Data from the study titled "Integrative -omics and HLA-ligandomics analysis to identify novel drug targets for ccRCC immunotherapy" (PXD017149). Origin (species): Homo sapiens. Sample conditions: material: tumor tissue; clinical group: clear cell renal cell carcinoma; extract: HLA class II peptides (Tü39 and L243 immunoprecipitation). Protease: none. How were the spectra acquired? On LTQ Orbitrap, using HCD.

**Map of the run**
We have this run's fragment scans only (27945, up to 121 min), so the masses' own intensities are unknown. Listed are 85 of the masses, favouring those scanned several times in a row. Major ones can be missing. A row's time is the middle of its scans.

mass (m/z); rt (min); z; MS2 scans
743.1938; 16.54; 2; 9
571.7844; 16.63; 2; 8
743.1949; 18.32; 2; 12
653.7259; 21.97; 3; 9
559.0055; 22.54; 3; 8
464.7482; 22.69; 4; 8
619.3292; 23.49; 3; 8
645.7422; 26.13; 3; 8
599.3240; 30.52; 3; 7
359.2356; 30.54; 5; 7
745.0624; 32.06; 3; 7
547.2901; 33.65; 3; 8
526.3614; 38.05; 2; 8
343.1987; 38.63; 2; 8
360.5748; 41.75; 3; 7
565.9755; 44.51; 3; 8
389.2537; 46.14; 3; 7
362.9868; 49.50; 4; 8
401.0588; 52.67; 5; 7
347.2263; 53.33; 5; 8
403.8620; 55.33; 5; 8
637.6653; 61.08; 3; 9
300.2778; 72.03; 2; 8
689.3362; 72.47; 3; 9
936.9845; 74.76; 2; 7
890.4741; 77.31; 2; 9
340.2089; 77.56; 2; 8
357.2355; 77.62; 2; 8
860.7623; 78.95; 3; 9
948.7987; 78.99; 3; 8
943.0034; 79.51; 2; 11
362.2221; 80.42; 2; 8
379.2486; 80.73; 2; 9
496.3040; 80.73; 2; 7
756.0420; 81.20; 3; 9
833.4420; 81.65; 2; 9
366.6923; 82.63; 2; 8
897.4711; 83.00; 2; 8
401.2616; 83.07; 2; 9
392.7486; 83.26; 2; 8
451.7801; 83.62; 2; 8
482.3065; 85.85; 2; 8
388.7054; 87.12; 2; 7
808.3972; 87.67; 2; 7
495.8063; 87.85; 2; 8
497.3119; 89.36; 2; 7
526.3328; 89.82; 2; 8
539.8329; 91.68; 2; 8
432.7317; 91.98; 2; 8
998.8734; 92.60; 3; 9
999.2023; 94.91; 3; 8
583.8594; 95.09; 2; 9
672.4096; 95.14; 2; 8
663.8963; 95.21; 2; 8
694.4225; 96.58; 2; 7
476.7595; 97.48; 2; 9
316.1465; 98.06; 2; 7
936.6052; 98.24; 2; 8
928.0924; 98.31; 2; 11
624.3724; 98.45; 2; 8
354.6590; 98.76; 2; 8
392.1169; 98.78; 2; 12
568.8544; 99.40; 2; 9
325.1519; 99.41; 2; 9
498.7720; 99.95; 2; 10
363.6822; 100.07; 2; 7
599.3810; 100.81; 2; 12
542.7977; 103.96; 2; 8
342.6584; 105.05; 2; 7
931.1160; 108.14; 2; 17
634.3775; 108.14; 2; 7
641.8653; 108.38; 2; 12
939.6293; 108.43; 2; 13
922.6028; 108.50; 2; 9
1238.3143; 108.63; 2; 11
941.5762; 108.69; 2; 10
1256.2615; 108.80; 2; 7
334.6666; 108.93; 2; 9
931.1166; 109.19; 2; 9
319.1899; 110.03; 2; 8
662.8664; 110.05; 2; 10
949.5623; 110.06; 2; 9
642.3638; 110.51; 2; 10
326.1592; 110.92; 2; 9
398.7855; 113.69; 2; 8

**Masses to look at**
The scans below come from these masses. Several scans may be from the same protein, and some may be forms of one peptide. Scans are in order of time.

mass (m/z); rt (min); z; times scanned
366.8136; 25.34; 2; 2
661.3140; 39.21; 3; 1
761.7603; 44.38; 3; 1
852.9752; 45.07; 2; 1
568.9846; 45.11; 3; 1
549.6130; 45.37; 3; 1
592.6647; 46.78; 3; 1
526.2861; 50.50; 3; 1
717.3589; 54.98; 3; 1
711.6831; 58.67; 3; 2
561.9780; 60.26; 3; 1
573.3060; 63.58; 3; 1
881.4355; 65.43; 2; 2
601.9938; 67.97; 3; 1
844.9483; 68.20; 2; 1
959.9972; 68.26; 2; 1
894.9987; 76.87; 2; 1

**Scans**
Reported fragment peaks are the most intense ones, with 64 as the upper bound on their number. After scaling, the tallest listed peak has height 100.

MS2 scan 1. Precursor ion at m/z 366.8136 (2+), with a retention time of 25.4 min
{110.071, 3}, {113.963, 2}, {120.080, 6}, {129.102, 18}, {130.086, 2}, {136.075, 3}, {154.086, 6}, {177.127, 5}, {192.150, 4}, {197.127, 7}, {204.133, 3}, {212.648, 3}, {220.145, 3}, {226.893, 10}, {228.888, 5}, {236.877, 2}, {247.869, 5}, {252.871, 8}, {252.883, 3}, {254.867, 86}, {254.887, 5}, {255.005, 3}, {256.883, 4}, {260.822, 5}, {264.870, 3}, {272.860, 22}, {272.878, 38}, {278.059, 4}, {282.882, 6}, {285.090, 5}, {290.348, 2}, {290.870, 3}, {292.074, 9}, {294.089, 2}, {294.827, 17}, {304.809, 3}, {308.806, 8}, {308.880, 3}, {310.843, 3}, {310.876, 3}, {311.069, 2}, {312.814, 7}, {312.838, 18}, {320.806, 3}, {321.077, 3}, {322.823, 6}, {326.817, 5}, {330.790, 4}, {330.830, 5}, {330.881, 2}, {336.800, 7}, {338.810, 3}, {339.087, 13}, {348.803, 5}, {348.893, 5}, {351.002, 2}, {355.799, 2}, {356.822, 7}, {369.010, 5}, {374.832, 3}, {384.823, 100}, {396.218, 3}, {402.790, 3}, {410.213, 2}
Fragment annotation: none made
Best match: no reliable match

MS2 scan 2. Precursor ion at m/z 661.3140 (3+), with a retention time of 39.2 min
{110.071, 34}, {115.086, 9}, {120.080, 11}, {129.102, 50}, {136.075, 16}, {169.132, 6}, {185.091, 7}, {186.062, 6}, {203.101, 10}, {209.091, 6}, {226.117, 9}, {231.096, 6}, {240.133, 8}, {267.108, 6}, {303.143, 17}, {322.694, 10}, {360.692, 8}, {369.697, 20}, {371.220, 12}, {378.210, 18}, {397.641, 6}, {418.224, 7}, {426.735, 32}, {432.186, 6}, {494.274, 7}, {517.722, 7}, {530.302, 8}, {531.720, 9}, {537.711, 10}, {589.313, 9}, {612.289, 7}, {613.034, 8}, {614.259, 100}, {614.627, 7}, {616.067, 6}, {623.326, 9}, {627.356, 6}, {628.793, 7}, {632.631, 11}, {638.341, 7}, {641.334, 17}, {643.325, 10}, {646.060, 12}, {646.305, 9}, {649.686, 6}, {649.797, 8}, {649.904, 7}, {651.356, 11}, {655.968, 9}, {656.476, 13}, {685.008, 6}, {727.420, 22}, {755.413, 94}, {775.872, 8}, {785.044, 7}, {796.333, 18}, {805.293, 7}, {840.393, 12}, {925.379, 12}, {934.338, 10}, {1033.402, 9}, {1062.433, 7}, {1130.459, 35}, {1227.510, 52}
Fragment annotation:
* 303.143 = y2 +HF
* 432.186 = y3 +E
* 805.293 = y6 +EED
* 934.338 = y7 +E
* 1033.402 = y8 +V
* 1130.459 = y9 +P
* 1227.510 = y10 +P
* 614.259 = y10 2+
* 530.302 = b5
* 627.356 = b6 +P
* 755.413 = b7 +Q
* 378.210 = b7 2+
* 426.735 = b8 2+ +P
* 589.313 = b11 2+ +PVE
* 775.872 = b14 2+ +EED
* 840.393 = b15 2+ +E
* 369.697 = b7-NH3 2+
* 418.224 = b8-NH3 2+
* 727.420 = a7
* 185.091 = internal SP
* 226.117 = internal PQ
* 267.108 = internal EH
* 110.071 = imm(H)
* 120.080 = imm(F)
Best match: SRAKSPQPPVEEEDEHF [high, 99%]
From: Heterogeneous nuclear ribonucleoprotein U (HNRNPU, Q00839)

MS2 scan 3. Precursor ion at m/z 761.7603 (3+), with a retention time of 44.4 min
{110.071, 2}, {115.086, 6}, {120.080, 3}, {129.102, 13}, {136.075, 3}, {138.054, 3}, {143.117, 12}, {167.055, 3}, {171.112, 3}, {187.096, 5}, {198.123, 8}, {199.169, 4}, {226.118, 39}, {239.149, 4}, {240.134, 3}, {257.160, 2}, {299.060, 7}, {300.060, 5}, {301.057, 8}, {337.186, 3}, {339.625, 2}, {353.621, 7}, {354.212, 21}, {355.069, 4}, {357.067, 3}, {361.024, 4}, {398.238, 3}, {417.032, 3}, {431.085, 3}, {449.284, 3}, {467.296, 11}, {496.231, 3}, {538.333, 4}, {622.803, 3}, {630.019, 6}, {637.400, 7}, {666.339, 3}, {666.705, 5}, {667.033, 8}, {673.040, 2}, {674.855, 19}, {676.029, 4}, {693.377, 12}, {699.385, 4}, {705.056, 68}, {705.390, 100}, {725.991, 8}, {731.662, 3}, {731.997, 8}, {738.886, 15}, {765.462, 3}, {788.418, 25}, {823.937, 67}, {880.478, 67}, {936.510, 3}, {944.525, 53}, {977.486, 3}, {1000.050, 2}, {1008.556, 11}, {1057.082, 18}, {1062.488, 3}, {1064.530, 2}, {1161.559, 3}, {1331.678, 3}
Fragment annotation:
* 788.418 = y15 2+
* 823.937 = y16 2+ +A
* 880.478 = y17 2+ +L
* 226.118 = b3 +APG
* 354.212 = b4 +K
* 637.400 = b7 +GIL
* 337.186 = b4-NH3
* 198.123 = a3
Best match: APGKGILAADESTGSIAKRLQSI [low, 60%]
From: Fructose-bisphosphate aldolase A (ALDOA, P04075), if the peptide is right

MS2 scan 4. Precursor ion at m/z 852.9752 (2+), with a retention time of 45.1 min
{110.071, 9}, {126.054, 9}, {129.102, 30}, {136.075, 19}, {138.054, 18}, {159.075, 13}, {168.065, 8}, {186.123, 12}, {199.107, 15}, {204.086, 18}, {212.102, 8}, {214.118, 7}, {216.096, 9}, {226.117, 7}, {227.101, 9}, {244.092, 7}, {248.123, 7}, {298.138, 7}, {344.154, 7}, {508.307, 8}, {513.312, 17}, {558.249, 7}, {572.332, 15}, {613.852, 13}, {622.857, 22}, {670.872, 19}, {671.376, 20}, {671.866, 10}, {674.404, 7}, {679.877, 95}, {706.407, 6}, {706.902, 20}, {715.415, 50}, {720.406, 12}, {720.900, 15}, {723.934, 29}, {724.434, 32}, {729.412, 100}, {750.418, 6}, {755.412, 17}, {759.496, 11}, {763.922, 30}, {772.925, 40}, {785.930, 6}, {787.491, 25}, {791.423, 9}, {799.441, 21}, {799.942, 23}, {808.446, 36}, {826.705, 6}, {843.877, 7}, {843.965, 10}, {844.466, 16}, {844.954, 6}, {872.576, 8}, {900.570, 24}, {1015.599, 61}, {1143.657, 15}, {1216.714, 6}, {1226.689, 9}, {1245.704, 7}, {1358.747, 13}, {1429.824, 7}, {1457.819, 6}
Fragment annotation:
* 248.123 = y3 +SAA
* 674.404 = b5
* 787.491 = b6 +I
* 900.570 = b7 +L
* 1015.599 = b8 +D
* 508.307 = b8 2+
* 1143.657 = b9 +Q
* 572.332 = b9 2+
* 622.857 = b10 2+ +T
* 1358.747 = b11 +N
* 679.877 = b11 2+
* 1457.819 = b12 +V
* 729.412 = b12 2+
* 772.925 = b13 2+ +S
* 808.446 = b14 2+ +A
* 1226.689 = b10-H2O
* 613.852 = b10-H2O 2+
* 670.872 = b11-H2O 2+
* 720.406 = b12-H2O 2+
* 720.900 = b12-NH3 2+
* 763.922 = b13-H2O 2+
* 799.441 = b14-H2O 2+
* 759.496 = a6
* 872.576 = a7
* 1429.824 = a12
* 843.965 = precursor-H2O 2+
* 159.075 = internal SA
* 186.123 = internal NV-CO
* 214.118 = internal NV
* 216.096 = internal TN
* 244.092 = internal DQ
* 344.154 = internal QTN
* 671.376 = b11-H2O 2+ iso1
* 799.942 = b14-H2O 2+ iso1
* 844.466 = precursor-H2O 2+ iso1
Best match: KKRNFILDQTNVSAA [high, 99%]
From: Heterogeneous nuclear ribonucleoprotein U (HNRNPU, Q00839)

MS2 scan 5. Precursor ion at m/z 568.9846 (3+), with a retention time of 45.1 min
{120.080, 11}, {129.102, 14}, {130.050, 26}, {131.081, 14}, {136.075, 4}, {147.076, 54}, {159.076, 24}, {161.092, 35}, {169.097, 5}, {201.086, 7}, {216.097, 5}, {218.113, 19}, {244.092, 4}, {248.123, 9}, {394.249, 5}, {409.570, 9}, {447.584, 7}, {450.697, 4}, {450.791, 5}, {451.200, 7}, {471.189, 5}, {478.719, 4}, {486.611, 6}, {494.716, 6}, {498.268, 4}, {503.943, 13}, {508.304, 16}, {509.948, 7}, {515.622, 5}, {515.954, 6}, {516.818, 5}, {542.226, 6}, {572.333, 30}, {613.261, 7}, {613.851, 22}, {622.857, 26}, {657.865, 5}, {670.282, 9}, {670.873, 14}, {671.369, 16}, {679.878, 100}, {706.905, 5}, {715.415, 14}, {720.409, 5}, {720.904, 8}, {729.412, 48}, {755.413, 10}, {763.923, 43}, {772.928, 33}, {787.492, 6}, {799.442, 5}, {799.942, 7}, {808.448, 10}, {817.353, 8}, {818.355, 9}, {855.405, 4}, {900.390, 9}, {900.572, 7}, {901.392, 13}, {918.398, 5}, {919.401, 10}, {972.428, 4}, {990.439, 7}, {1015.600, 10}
The same neutral mass as scan 4, in a different charge state and at about the same time. Shared peaks include scan 4's b8 2+, b9 2+, b10 2+, b11 2+, b12 2+, b13 2+, b14 2+ and y3.
Fragment annotation:
* 161.092 = y2 +AA
* 248.123 = y3 +S
* 129.102 = b2 2+ +KK
* 787.492 = b6
* 394.249 = b6 2+
* 900.572 = b7 +L
* 450.791 = b7 2+
* 1015.600 = b8 +D
* 508.304 = b8 2+
* 572.333 = b9 2+ +Q
* 622.857 = b10 2+ +T
* 679.878 = b11 2+ +N
* 729.412 = b12 2+ +V
* 772.928 = b13 2+ +S
* 808.448 = b14 2+ +A
* 613.851 = b10-H2O 2+
* 670.873 = b11-H2O 2+
* 671.369 = b11-NH3 2+
* 720.409 = b12-H2O 2+
* 720.904 = b12-NH3 2+
* 763.923 = b13-H2O 2+
* 799.442 = b14-H2O 2+
* 131.081 = internal SA-CO
* 159.076 = internal SA
* 216.097 = internal TN
* 244.092 = internal DQ
* 120.080 = imm(F)
* 799.942 = b14-H2O 2+ iso1
Best match: KKRNFILDQTNVSAA [high, 99%]
From: Heterogeneous nuclear ribonucleoprotein U (HNRNPU, Q00839)

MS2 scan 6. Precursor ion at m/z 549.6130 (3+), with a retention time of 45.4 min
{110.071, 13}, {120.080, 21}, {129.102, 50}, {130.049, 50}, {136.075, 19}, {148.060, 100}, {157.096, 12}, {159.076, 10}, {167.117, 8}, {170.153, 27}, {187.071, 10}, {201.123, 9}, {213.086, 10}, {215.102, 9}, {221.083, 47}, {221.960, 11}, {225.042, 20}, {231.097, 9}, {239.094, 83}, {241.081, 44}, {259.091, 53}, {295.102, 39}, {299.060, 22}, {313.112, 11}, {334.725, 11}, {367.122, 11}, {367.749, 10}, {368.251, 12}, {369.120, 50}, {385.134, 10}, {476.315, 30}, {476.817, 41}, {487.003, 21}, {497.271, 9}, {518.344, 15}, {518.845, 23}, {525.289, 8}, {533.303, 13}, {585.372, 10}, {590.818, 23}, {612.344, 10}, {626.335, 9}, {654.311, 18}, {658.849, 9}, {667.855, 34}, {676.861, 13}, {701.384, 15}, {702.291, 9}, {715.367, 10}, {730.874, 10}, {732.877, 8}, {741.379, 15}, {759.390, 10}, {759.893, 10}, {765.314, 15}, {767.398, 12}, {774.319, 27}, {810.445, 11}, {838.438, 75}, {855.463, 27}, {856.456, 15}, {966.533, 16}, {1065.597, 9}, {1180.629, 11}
Fragment annotation:
* 148.060 = y1 +E
* 730.874 = y13 2+
* 759.390 = y14 2+ +G
* 187.071 = b2 +EG
* 856.456 = b8
* 130.049 = y1-H2O
* 259.091 = y2-H2O
* 385.134 = b4-H2O
* 654.311 = b6-H2O
* 767.398 = b7-H2O
* 838.438 = b8-H2O
* 966.533 = b9-H2O
* 1065.597 = b10-H2O
* 533.303 = b10-H2O 2+
* 1180.629 = b11-H2O
* 590.818 = b11-H2O 2+
* 626.335 = b12-H2O 2+
* 676.861 = b13-H2O 2+
* 741.379 = b14-H2O 2+
* 159.076 = a2
* 759.893 = y14 2+ iso1
Best match: EGSEIRLAKVDATEE [fairly high, 90%]
From: Protein disulfide-isomerase (P4HB, P07237)

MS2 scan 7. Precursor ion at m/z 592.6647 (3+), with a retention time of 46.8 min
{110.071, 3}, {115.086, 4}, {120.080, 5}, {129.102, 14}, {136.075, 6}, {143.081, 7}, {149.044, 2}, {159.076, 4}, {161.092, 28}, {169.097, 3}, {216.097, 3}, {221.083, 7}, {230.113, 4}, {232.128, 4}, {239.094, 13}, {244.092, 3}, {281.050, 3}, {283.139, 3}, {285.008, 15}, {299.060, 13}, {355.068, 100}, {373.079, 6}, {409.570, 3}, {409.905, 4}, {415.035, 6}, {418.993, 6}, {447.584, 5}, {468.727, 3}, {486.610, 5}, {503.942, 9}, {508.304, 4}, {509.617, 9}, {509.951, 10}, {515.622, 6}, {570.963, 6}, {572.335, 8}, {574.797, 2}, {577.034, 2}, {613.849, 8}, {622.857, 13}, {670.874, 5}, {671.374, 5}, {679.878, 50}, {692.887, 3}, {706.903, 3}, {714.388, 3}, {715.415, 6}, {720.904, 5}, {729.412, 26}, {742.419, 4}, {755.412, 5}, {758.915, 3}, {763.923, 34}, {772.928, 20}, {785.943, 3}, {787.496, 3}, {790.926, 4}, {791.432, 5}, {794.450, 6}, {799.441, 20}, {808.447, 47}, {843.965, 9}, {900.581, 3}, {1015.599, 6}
Relative to scan 4, the neutral mass is about 71.04 Da heavier. Shared peaks include scan 4's b8, b8 2+, b9 2+, b10 2+, b11 2+, b12 2+, b13 2+ and b14 2+.
Fragment annotation:
* 161.092 = y2 +AA
* 232.128 = y3 +A
* 129.102 = b2 2+ +KK
* 787.496 = b6
* 900.581 = b7 +L
* 1015.599 = b8 +D
* 508.304 = b8 2+
* 572.335 = b9 2+ +Q
* 622.857 = b10 2+ +T
* 679.878 = b11 2+ +N
* 729.412 = b12 2+ +V
* 772.928 = b13 2+ +S
* 808.447 = b14 2+ +A
* 843.965 = b15 2+ +A
* 143.081 = y2-H2O
* 613.849 = b10-H2O 2+
* 670.874 = b11-H2O 2+
* 720.904 = b12-NH3 2+
* 763.923 = b13-H2O 2+
* 799.441 = b14-H2O 2+
* 159.076 = internal SA
* 216.097 = internal TN
* 230.113 = internal QT
* 244.092 = internal DQ
* 120.080 = imm(F)
* 671.374 = b11-H2O 2+ iso1
Best match: KKRNFILDQTNVSAAA [high, 99%]
From: Heterogeneous nuclear ribonucleoprotein U (HNRNPU, Q00839)

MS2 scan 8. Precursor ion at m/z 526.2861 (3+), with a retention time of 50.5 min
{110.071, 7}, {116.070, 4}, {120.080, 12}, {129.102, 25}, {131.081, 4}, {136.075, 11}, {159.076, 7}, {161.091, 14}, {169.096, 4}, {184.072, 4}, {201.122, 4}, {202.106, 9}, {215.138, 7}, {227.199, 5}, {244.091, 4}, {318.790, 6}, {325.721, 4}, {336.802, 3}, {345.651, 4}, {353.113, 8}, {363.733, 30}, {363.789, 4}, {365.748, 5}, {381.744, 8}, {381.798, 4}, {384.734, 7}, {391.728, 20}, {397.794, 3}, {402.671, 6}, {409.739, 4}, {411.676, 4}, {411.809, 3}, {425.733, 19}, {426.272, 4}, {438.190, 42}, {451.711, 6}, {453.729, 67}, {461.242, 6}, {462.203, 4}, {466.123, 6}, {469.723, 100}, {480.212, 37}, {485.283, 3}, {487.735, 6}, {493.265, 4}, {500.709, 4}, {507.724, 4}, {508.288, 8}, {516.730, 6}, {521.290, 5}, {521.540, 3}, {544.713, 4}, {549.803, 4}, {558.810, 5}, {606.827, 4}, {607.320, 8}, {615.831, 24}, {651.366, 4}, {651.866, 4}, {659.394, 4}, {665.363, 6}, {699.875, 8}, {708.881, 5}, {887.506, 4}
Against scan 5, the neutral mass is about 128.10 Da lighter. Shared peaks include that scan's y2. Shifted by that mass, divided by the ion's charge: scan 5's b6 to 659.394 (b5 here), b8 to 887.506 (b7 here), b9 2+ to 508.288 (b8 2+ here), b10 2+ to 558.810 (b9 2+ here), b11 2+ to 615.831 (b10 2+ here).
Fragment annotation:
* 161.091 = y2 +AA
* 659.394 = b5
* 887.506 = b7 +LD
* 508.288 = b8 2+ +Q
* 558.810 = b9 2+ +T
* 615.831 = b10 2+ +N
* 665.363 = b11 2+ +V
* 708.881 = b12 2+ +S
* 549.803 = b9-H2O 2+
* 606.827 = b10-H2O 2+
* 607.320 = b10-NH3 2+
* 699.875 = b12-H2O 2+
* 120.080 = imm(F)
Best match: KRNFILDQTNVSAA [high, 99%]
From: Heterogeneous nuclear ribonucleoprotein U (HNRNPU, Q00839)

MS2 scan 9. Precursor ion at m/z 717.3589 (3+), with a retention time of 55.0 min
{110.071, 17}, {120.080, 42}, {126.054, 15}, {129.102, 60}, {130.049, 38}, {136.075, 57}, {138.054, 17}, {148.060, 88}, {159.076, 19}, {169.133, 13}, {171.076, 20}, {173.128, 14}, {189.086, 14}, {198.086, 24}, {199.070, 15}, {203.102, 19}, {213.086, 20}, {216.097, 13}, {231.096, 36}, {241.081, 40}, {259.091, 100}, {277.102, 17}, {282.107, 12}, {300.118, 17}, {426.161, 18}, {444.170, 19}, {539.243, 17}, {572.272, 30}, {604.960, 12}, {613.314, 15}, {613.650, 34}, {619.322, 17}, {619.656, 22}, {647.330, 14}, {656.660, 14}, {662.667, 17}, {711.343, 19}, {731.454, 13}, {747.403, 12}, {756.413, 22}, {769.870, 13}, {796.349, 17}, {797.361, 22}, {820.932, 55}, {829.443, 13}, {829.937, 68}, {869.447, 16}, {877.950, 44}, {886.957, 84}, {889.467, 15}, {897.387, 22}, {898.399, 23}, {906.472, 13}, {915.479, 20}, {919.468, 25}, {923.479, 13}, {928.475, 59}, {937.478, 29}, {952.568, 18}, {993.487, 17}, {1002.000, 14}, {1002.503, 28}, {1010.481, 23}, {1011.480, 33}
Fragment annotation:
* 148.060 = y1 +E
* 277.102 = y2 +E
* 829.937 = b16 2+
* 886.957 = b17 2+ +N
* 937.478 = b18 2+ +T
* 1002.000 = b19 2+ +E
* 130.049 = y1-H2O
* 259.091 = y2-H2O
* 199.070 = b2-H2O
* 300.118 = b3-H2O
* 444.170 = b5-H2O
* 756.413 = b15-H2O 2+
* 820.932 = b16-H2O 2+
* 877.950 = b17-H2O 2+
* 928.475 = b18-H2O 2+
* 993.487 = b19-NH3 2+
* 189.086 = a2
* 159.076 = internal TG
* 198.086 = internal QS-H2O
* 203.102 = internal TE-CO
* 213.086 = internal TE-H2O
* 216.097 = internal QS
* 231.096 = internal TE
* 1002.503 = b19 2+ iso1
Best match: ESTGSIAKRLQSIGTENTEE [low, 60%]
From: Fructose-bisphosphate aldolase A (ALDOA, P04075), if the peptide is right

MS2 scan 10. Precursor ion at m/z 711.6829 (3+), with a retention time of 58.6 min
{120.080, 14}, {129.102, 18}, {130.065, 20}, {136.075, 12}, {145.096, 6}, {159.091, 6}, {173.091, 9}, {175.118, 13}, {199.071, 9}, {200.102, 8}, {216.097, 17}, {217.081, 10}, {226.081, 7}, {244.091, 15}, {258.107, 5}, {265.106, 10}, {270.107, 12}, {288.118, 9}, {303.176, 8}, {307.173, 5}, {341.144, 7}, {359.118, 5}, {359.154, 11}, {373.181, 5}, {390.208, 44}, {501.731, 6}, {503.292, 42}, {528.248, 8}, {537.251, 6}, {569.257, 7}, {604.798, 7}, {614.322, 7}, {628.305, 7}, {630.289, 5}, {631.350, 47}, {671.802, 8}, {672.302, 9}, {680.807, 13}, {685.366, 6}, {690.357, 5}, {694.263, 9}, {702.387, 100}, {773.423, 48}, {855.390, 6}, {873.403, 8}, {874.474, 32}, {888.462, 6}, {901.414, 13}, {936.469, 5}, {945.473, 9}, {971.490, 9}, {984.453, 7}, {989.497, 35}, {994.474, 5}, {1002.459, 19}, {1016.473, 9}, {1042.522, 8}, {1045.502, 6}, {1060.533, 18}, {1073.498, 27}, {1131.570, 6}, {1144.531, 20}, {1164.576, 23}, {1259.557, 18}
Fragment annotation: none made
Best match: unidentified

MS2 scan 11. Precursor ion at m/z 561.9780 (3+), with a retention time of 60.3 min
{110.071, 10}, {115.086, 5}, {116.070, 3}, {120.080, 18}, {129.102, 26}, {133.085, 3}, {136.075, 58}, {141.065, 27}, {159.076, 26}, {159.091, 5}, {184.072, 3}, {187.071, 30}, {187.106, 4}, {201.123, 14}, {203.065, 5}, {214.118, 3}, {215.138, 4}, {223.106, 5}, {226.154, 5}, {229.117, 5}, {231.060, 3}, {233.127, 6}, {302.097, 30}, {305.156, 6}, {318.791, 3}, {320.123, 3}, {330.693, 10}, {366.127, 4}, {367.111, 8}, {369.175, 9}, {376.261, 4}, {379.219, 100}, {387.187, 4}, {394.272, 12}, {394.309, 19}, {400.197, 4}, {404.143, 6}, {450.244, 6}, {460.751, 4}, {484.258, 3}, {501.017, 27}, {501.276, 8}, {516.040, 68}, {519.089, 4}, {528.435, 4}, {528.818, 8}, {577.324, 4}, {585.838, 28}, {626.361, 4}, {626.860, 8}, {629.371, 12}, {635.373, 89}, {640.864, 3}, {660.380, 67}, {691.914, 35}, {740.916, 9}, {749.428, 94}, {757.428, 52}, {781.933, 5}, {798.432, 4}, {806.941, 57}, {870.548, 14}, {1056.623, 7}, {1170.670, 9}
Fragment annotation:
* 187.106 = y2 +PA
* 501.276 = y5 +RTG
* 629.371 = y6 +K
* 870.548 = y8 +LK
* 1056.623 = y9 +W
* 528.818 = y9 2+
* 1170.670 = y10 +N
* 585.838 = y10 2+
* 635.373 = y11 2+ +V
* 691.914 = y12 2+ +I
* 749.428 = y13 2+ +D
* 806.941 = y14 2+ +D
* 187.071 = b2 +AD
* 302.097 = b3 +D
* 577.324 = y10-NH3 2+
* 626.860 = y11-NH3 2+
* 740.916 = y13-NH3 2+
* 798.432 = y14-NH3 2+
* 159.076 = a2
* 201.123 = internal DI-CO
* 203.065 = internal DD-CO
* 214.118 = internal VN
* 229.117 = internal DI
* 231.060 = internal DD
* 400.197 = internal VNW
* 159.091 = imm(W)
Best match: ADDIVNWLKKRTGPA [high, 99%]
From: Protein disulfide-isomerase (P4HB, P07237)

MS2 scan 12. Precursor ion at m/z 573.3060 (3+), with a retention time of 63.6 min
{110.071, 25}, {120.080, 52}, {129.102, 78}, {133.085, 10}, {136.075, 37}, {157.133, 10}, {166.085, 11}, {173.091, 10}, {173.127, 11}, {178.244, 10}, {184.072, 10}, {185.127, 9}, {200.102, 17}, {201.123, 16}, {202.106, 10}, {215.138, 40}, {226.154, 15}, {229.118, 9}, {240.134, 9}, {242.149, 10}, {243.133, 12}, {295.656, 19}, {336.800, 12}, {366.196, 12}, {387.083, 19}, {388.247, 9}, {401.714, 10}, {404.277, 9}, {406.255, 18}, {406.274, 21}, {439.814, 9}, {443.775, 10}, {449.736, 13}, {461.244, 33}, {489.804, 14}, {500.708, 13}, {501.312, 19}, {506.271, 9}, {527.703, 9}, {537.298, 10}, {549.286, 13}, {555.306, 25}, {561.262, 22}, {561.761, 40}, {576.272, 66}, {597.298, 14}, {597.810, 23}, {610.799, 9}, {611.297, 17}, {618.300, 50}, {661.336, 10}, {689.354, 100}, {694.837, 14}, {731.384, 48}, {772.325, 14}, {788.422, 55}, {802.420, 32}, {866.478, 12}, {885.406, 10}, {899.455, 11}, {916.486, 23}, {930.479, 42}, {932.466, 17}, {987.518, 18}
Fragment annotation:
* 461.244 = y4
* 576.272 = y5 +D
* 689.354 = y6 +L
* 788.422 = y7 +V
* 916.486 = y8 +Q
* 987.518 = y9 +A
* 618.300 = b5
* 731.384 = b6 +L
* 366.196 = b6 2+
* 802.420 = b7 +A
* 401.714 = b7 2+
* 930.479 = b8 +Q
* 899.455 = y8-NH3
* 449.736 = y8-H2O 2+
* 866.478 = b8-CH4SO
* 506.271 = b9-H2O 2+
Best match: M[+15.9949]RNSILAQVLDQSAR [high, 99%]
From: Programmed cell death protein 5 (PDCD5, O14737)

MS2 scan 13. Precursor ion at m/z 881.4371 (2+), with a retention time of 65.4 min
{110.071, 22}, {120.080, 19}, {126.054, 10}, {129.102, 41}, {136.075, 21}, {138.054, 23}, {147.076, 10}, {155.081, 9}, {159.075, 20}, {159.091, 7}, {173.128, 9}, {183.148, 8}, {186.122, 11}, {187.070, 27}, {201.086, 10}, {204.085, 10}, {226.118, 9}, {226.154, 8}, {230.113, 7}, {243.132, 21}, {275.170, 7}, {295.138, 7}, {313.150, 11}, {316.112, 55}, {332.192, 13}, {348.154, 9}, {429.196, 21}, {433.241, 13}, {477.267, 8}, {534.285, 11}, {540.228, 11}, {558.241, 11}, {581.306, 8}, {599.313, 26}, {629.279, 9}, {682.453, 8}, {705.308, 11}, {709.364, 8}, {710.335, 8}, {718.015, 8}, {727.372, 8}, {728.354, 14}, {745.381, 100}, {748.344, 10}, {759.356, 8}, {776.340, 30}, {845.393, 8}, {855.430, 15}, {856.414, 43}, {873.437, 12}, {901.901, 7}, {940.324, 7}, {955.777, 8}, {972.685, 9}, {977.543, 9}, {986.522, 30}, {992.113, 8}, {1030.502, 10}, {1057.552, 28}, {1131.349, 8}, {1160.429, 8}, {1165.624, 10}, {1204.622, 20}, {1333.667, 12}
Fragment annotation:
* 147.076 = y1 +Q
* 275.170 = y2 +K
* 332.192 = y3 +G
* 433.241 = y4 +T
* 534.285 = y5 +T
* 745.381 = y7 +PN
* 873.437 = y8 +Q
* 986.522 = y9 +I
* 1057.552 = y10 +A
* 1204.622 = y11 +F
* 1333.667 = y12 +E
* 187.070 = b2 +DA
* 316.112 = b3 +E
* 429.196 = b4 +L
* 558.241 = b5 +E
* 705.308 = b6 +F
* 776.340 = b7 +A
* 727.372 = y7-H2O
* 728.354 = y7-NH3
* 855.430 = y8-H2O
* 856.414 = y8-NH3
* 540.228 = b5-H2O
* 159.075 = a2
* 748.344 = a7
* 186.122 = internal GK
* 201.086 = internal AE
* 226.118 = internal QP
* 243.132 = internal EL
* 295.138 = internal PNT-H2O
* 313.150 = internal PNT
* 348.154 = internal EFA
* 599.313 = internal PNTTGK
* 120.080 = imm(F)
Best match: DAELEFAIQPNTTGKQ [high, 99%]
From: Ezrin (EZR, P15311) (or a close relative)

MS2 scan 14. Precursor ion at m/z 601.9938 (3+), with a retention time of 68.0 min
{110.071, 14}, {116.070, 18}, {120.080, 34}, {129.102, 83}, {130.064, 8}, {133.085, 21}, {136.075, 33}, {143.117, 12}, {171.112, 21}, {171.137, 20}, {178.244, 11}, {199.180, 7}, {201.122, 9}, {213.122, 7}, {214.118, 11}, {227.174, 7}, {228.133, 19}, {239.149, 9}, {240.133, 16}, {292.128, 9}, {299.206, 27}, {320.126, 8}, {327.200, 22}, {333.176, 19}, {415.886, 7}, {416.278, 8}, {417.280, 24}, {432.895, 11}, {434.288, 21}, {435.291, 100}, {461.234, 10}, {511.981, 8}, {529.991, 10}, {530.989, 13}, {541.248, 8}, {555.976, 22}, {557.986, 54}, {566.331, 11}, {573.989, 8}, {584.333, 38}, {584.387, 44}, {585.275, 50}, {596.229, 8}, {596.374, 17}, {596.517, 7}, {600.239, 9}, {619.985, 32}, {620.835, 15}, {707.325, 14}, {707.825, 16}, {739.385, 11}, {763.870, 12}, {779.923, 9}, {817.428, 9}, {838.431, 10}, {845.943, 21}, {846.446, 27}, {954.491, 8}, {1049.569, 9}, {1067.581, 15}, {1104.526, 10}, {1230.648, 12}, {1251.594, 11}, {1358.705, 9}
Fragment annotation:
* 333.176 = y3 +KAD
* 461.234 = y4 +Q
* 838.431 = y7 +TLY
* 1104.526 = y9 +HE
* 1251.594 = y10 +F
* 739.385 = y12 2+ +IL
* 817.428 = y14 2+ +GV
* 845.943 = y15 2+ +G
* 171.112 = b2 +IG
* 228.133 = b3 +G
* 327.200 = b4 +V
* 1067.581 = b10
* 1049.569 = b10-H2O
* 143.117 = a2
* 299.206 = a4
* 214.118 = internal GGV
* 110.071 = imm(H)
* 120.080 = imm(F)
* 136.075 = imm(Y)
* 846.446 = y15 2+ iso1
Best match: IGGVILFHETLYQKAD [high, 99%]
From: Fructose-bisphosphate aldolase A (ALDOA, P04075)

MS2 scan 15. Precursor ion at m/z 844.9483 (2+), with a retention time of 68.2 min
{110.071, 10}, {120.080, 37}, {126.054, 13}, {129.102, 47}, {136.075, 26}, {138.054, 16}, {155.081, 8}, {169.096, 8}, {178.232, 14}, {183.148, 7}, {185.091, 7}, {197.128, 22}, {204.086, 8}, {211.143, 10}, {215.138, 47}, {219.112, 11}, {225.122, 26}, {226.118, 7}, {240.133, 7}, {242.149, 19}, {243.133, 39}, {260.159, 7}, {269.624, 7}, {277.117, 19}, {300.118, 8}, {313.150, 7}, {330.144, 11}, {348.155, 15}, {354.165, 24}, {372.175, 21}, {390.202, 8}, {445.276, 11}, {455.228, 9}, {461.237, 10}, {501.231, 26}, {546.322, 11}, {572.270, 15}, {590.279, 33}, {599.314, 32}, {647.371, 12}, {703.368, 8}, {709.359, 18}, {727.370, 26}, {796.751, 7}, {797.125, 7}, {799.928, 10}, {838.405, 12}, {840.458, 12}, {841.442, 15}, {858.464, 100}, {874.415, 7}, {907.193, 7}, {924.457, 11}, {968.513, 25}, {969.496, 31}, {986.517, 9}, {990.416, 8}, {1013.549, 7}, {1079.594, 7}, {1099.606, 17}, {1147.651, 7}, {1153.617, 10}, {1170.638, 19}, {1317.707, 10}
Fragment annotation:
* 260.159 = y2 +QL
* 445.276 = y4 +GK
* 546.322 = y5 +T
* 647.371 = y6 +T
* 858.464 = y8 +PN
* 986.517 = y9 +Q
* 1099.606 = y10 +I
* 1170.638 = y11 +A
* 1317.707 = y12 +F
* 243.133 = b2 +EL
* 372.175 = b3 +E
* 590.279 = b5 +FA
* 703.368 = b6 +I
* 242.149 = y2-H2O
* 840.458 = y8-H2O
* 841.442 = y8-NH3
* 968.513 = y9-H2O
* 969.496 = y9-NH3
* 1153.617 = y11-NH3
* 225.122 = b2-H2O
* 354.165 = b3-H2O
* 501.231 = b4-H2O
* 572.270 = b5-H2O
* 215.138 = a2
* 219.112 = internal FA
* 226.118 = internal QP
* 277.117 = internal EF
* 313.150 = internal PNT
* 330.144 = internal EFA-H2O
* 348.155 = internal EFA
* 390.202 = internal LEF
* 461.237 = internal LEFA
* 599.314 = internal PNTTGK
* 120.080 = imm(F)
Best match: ELEFAIQPNTTGKQL [high, 99%]
From: Ezrin (EZR, P15311) (or a close relative)

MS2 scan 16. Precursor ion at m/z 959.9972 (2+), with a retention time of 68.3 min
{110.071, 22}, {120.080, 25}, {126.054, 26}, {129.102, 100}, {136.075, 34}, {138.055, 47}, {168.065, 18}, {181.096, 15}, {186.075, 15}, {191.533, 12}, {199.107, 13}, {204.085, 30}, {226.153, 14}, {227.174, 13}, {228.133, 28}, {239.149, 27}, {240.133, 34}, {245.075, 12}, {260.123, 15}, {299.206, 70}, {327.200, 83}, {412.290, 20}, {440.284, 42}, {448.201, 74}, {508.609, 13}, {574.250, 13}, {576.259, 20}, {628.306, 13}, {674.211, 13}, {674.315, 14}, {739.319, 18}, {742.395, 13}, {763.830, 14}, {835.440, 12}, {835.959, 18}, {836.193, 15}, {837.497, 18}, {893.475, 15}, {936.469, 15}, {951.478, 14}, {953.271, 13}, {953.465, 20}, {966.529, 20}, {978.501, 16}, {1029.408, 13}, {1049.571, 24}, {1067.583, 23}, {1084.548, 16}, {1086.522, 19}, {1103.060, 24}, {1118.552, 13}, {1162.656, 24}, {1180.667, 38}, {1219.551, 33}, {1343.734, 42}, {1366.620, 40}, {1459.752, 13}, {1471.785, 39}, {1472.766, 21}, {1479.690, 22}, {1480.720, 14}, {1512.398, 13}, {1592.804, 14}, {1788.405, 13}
Against scan 14, the neutral mass is about 115.02 Da heavier. Shared peaks include that scan's b3, b4 and b10. Moved by the same mass: scan 14's y3 to 448.201 (y4 here), y4 to 576.259 (y5 here), y9 to 1219.551 (y10 here), y10 to 1366.620 (y11 here).
Fragment annotation:
* 448.201 = y4
* 576.259 = y5 +Q
* 739.319 = y6 +Y
* 1219.551 = y10
* 1366.620 = y11 +F
* 1479.690 = y12 +L
* 228.133 = b3 +IGG
* 327.200 = b4 +V
* 440.284 = b5 +I
* 837.497 = b8 +LFH
* 966.529 = b9 +E
* 1067.583 = b10 +T
* 1180.667 = b11 +L
* 1343.734 = b12 +Y
* 1471.785 = b13 +Q
* 835.959 = b15 2+ +KA
* 893.475 = b16 2+ +D
* 1049.571 = b10-H2O
* 1162.656 = b11-H2O
* 299.206 = a4
* 412.290 = a5
* 951.478 = precursor-NH3 2+
* 227.174 = internal IL
* 110.071 = imm(H)
* 120.080 = imm(F)
* 136.075 = imm(Y)
Best match: IGGVILFHETLYQKADD [high, 99%]
From: Fructose-bisphosphate aldolase A (ALDOA, P04075)

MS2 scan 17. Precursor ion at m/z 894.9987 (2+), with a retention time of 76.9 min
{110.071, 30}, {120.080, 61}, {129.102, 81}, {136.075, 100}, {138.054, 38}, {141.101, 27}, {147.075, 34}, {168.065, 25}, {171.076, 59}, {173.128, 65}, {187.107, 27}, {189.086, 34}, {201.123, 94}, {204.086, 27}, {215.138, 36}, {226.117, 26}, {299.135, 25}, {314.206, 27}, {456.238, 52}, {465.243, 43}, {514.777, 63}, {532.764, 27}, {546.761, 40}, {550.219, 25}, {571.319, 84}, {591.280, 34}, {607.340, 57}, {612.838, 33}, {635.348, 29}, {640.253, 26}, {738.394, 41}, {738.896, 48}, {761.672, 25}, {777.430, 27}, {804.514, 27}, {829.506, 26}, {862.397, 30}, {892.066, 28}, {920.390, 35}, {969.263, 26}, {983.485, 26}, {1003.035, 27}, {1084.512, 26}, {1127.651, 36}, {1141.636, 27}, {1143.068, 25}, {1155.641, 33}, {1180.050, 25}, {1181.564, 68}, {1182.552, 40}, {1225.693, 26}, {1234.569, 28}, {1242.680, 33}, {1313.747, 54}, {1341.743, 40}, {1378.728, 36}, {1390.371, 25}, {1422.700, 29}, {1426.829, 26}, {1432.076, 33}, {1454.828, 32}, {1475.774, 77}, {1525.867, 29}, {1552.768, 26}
Fragment annotation:
* 1378.728 = y13
* 1475.774 = y14 +P
* 738.394 = y14 2+
* 201.123 = b2 +SL
* 314.206 = b3 +L
* 1155.641 = b10
* 1242.680 = b11 +S
* 1341.743 = b12 +V
* 1454.828 = b13 +L
* 1525.867 = b14 +A
* 189.086 = y2-H2O
* 612.838 = b11-H2O 2+
* 173.128 = a2
* 1127.651 = a10
* 1313.747 = a12
* 1426.829 = a13
* 136.075 = imm(Y)
* 738.896 = y14 2+ iso1
Best match: SLLPPYRQSISVLAGST [high, 99%]
From: Transcobalamin-2 (TCN2, P20062)

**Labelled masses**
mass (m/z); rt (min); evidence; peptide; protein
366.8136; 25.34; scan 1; unassigned; -
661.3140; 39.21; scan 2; SRAKSPQPPVEEEDEHF; HNRNPU
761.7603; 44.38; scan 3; APGKGILAADESTGSIAKRLQSI (uncertain); ALDOA, if the peptide is right
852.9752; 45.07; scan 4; KKRNFILDQTNVSAA; HNRNPU
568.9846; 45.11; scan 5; KKRNFILDQTNVSAA; HNRNPU
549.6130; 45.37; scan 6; EGSEIRLAKVDATEE; P4HB
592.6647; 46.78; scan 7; KKRNFILDQTNVSAAA; HNRNPU
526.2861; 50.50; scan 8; KRNFILDQTNVSAA; HNRNPU
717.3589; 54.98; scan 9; ESTGSIAKRLQSIGTENTEE (uncertain); ALDOA, if the peptide is right
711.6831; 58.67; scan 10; unassigned; -
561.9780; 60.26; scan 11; ADDIVNWLKKRTGPA; P4HB
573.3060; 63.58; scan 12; M[+15.9949]RNSILAQVLDQSAR; PDCD5
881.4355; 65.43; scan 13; DAELEFAIQPNTTGKQ; EZR (or a close relative)
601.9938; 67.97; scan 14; IGGVILFHETLYQKAD; ALDOA
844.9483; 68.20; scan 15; ELEFAIQPNTTGKQL; EZR (or a close relative)
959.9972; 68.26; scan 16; IGGVILFHETLYQKADD; ALDOA
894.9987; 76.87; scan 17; SLLPPYRQSISVLAGST; TCN2

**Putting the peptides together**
- Scans 2, 4, 5, 7 and 8: 4 peptides of Heterogeneous nuclear ribonucleoprotein U (HNRNPU, Q00839). These scans cover residues 267-283 and 573-588 of its 825 residues.
- Scans 6 and 11: 2 peptides of Protein disulfide-isomerase (P4HB, P07237). These scans cover residues 73-87 and 122-136 of its 508 residues.
- Scans 13 and 15: 2 peptides of Ezrin (EZR, P15311). These scans cover residues 13-29 of its 586 residues. Each could also come from a close relative.
- Scans 14 and 16: 2 peptides of Fructose-bisphosphate aldolase A (ALDOA, P04075). These scans cover residues 74-90 of its 364 residues. Scans 3 and 9 may belong here too.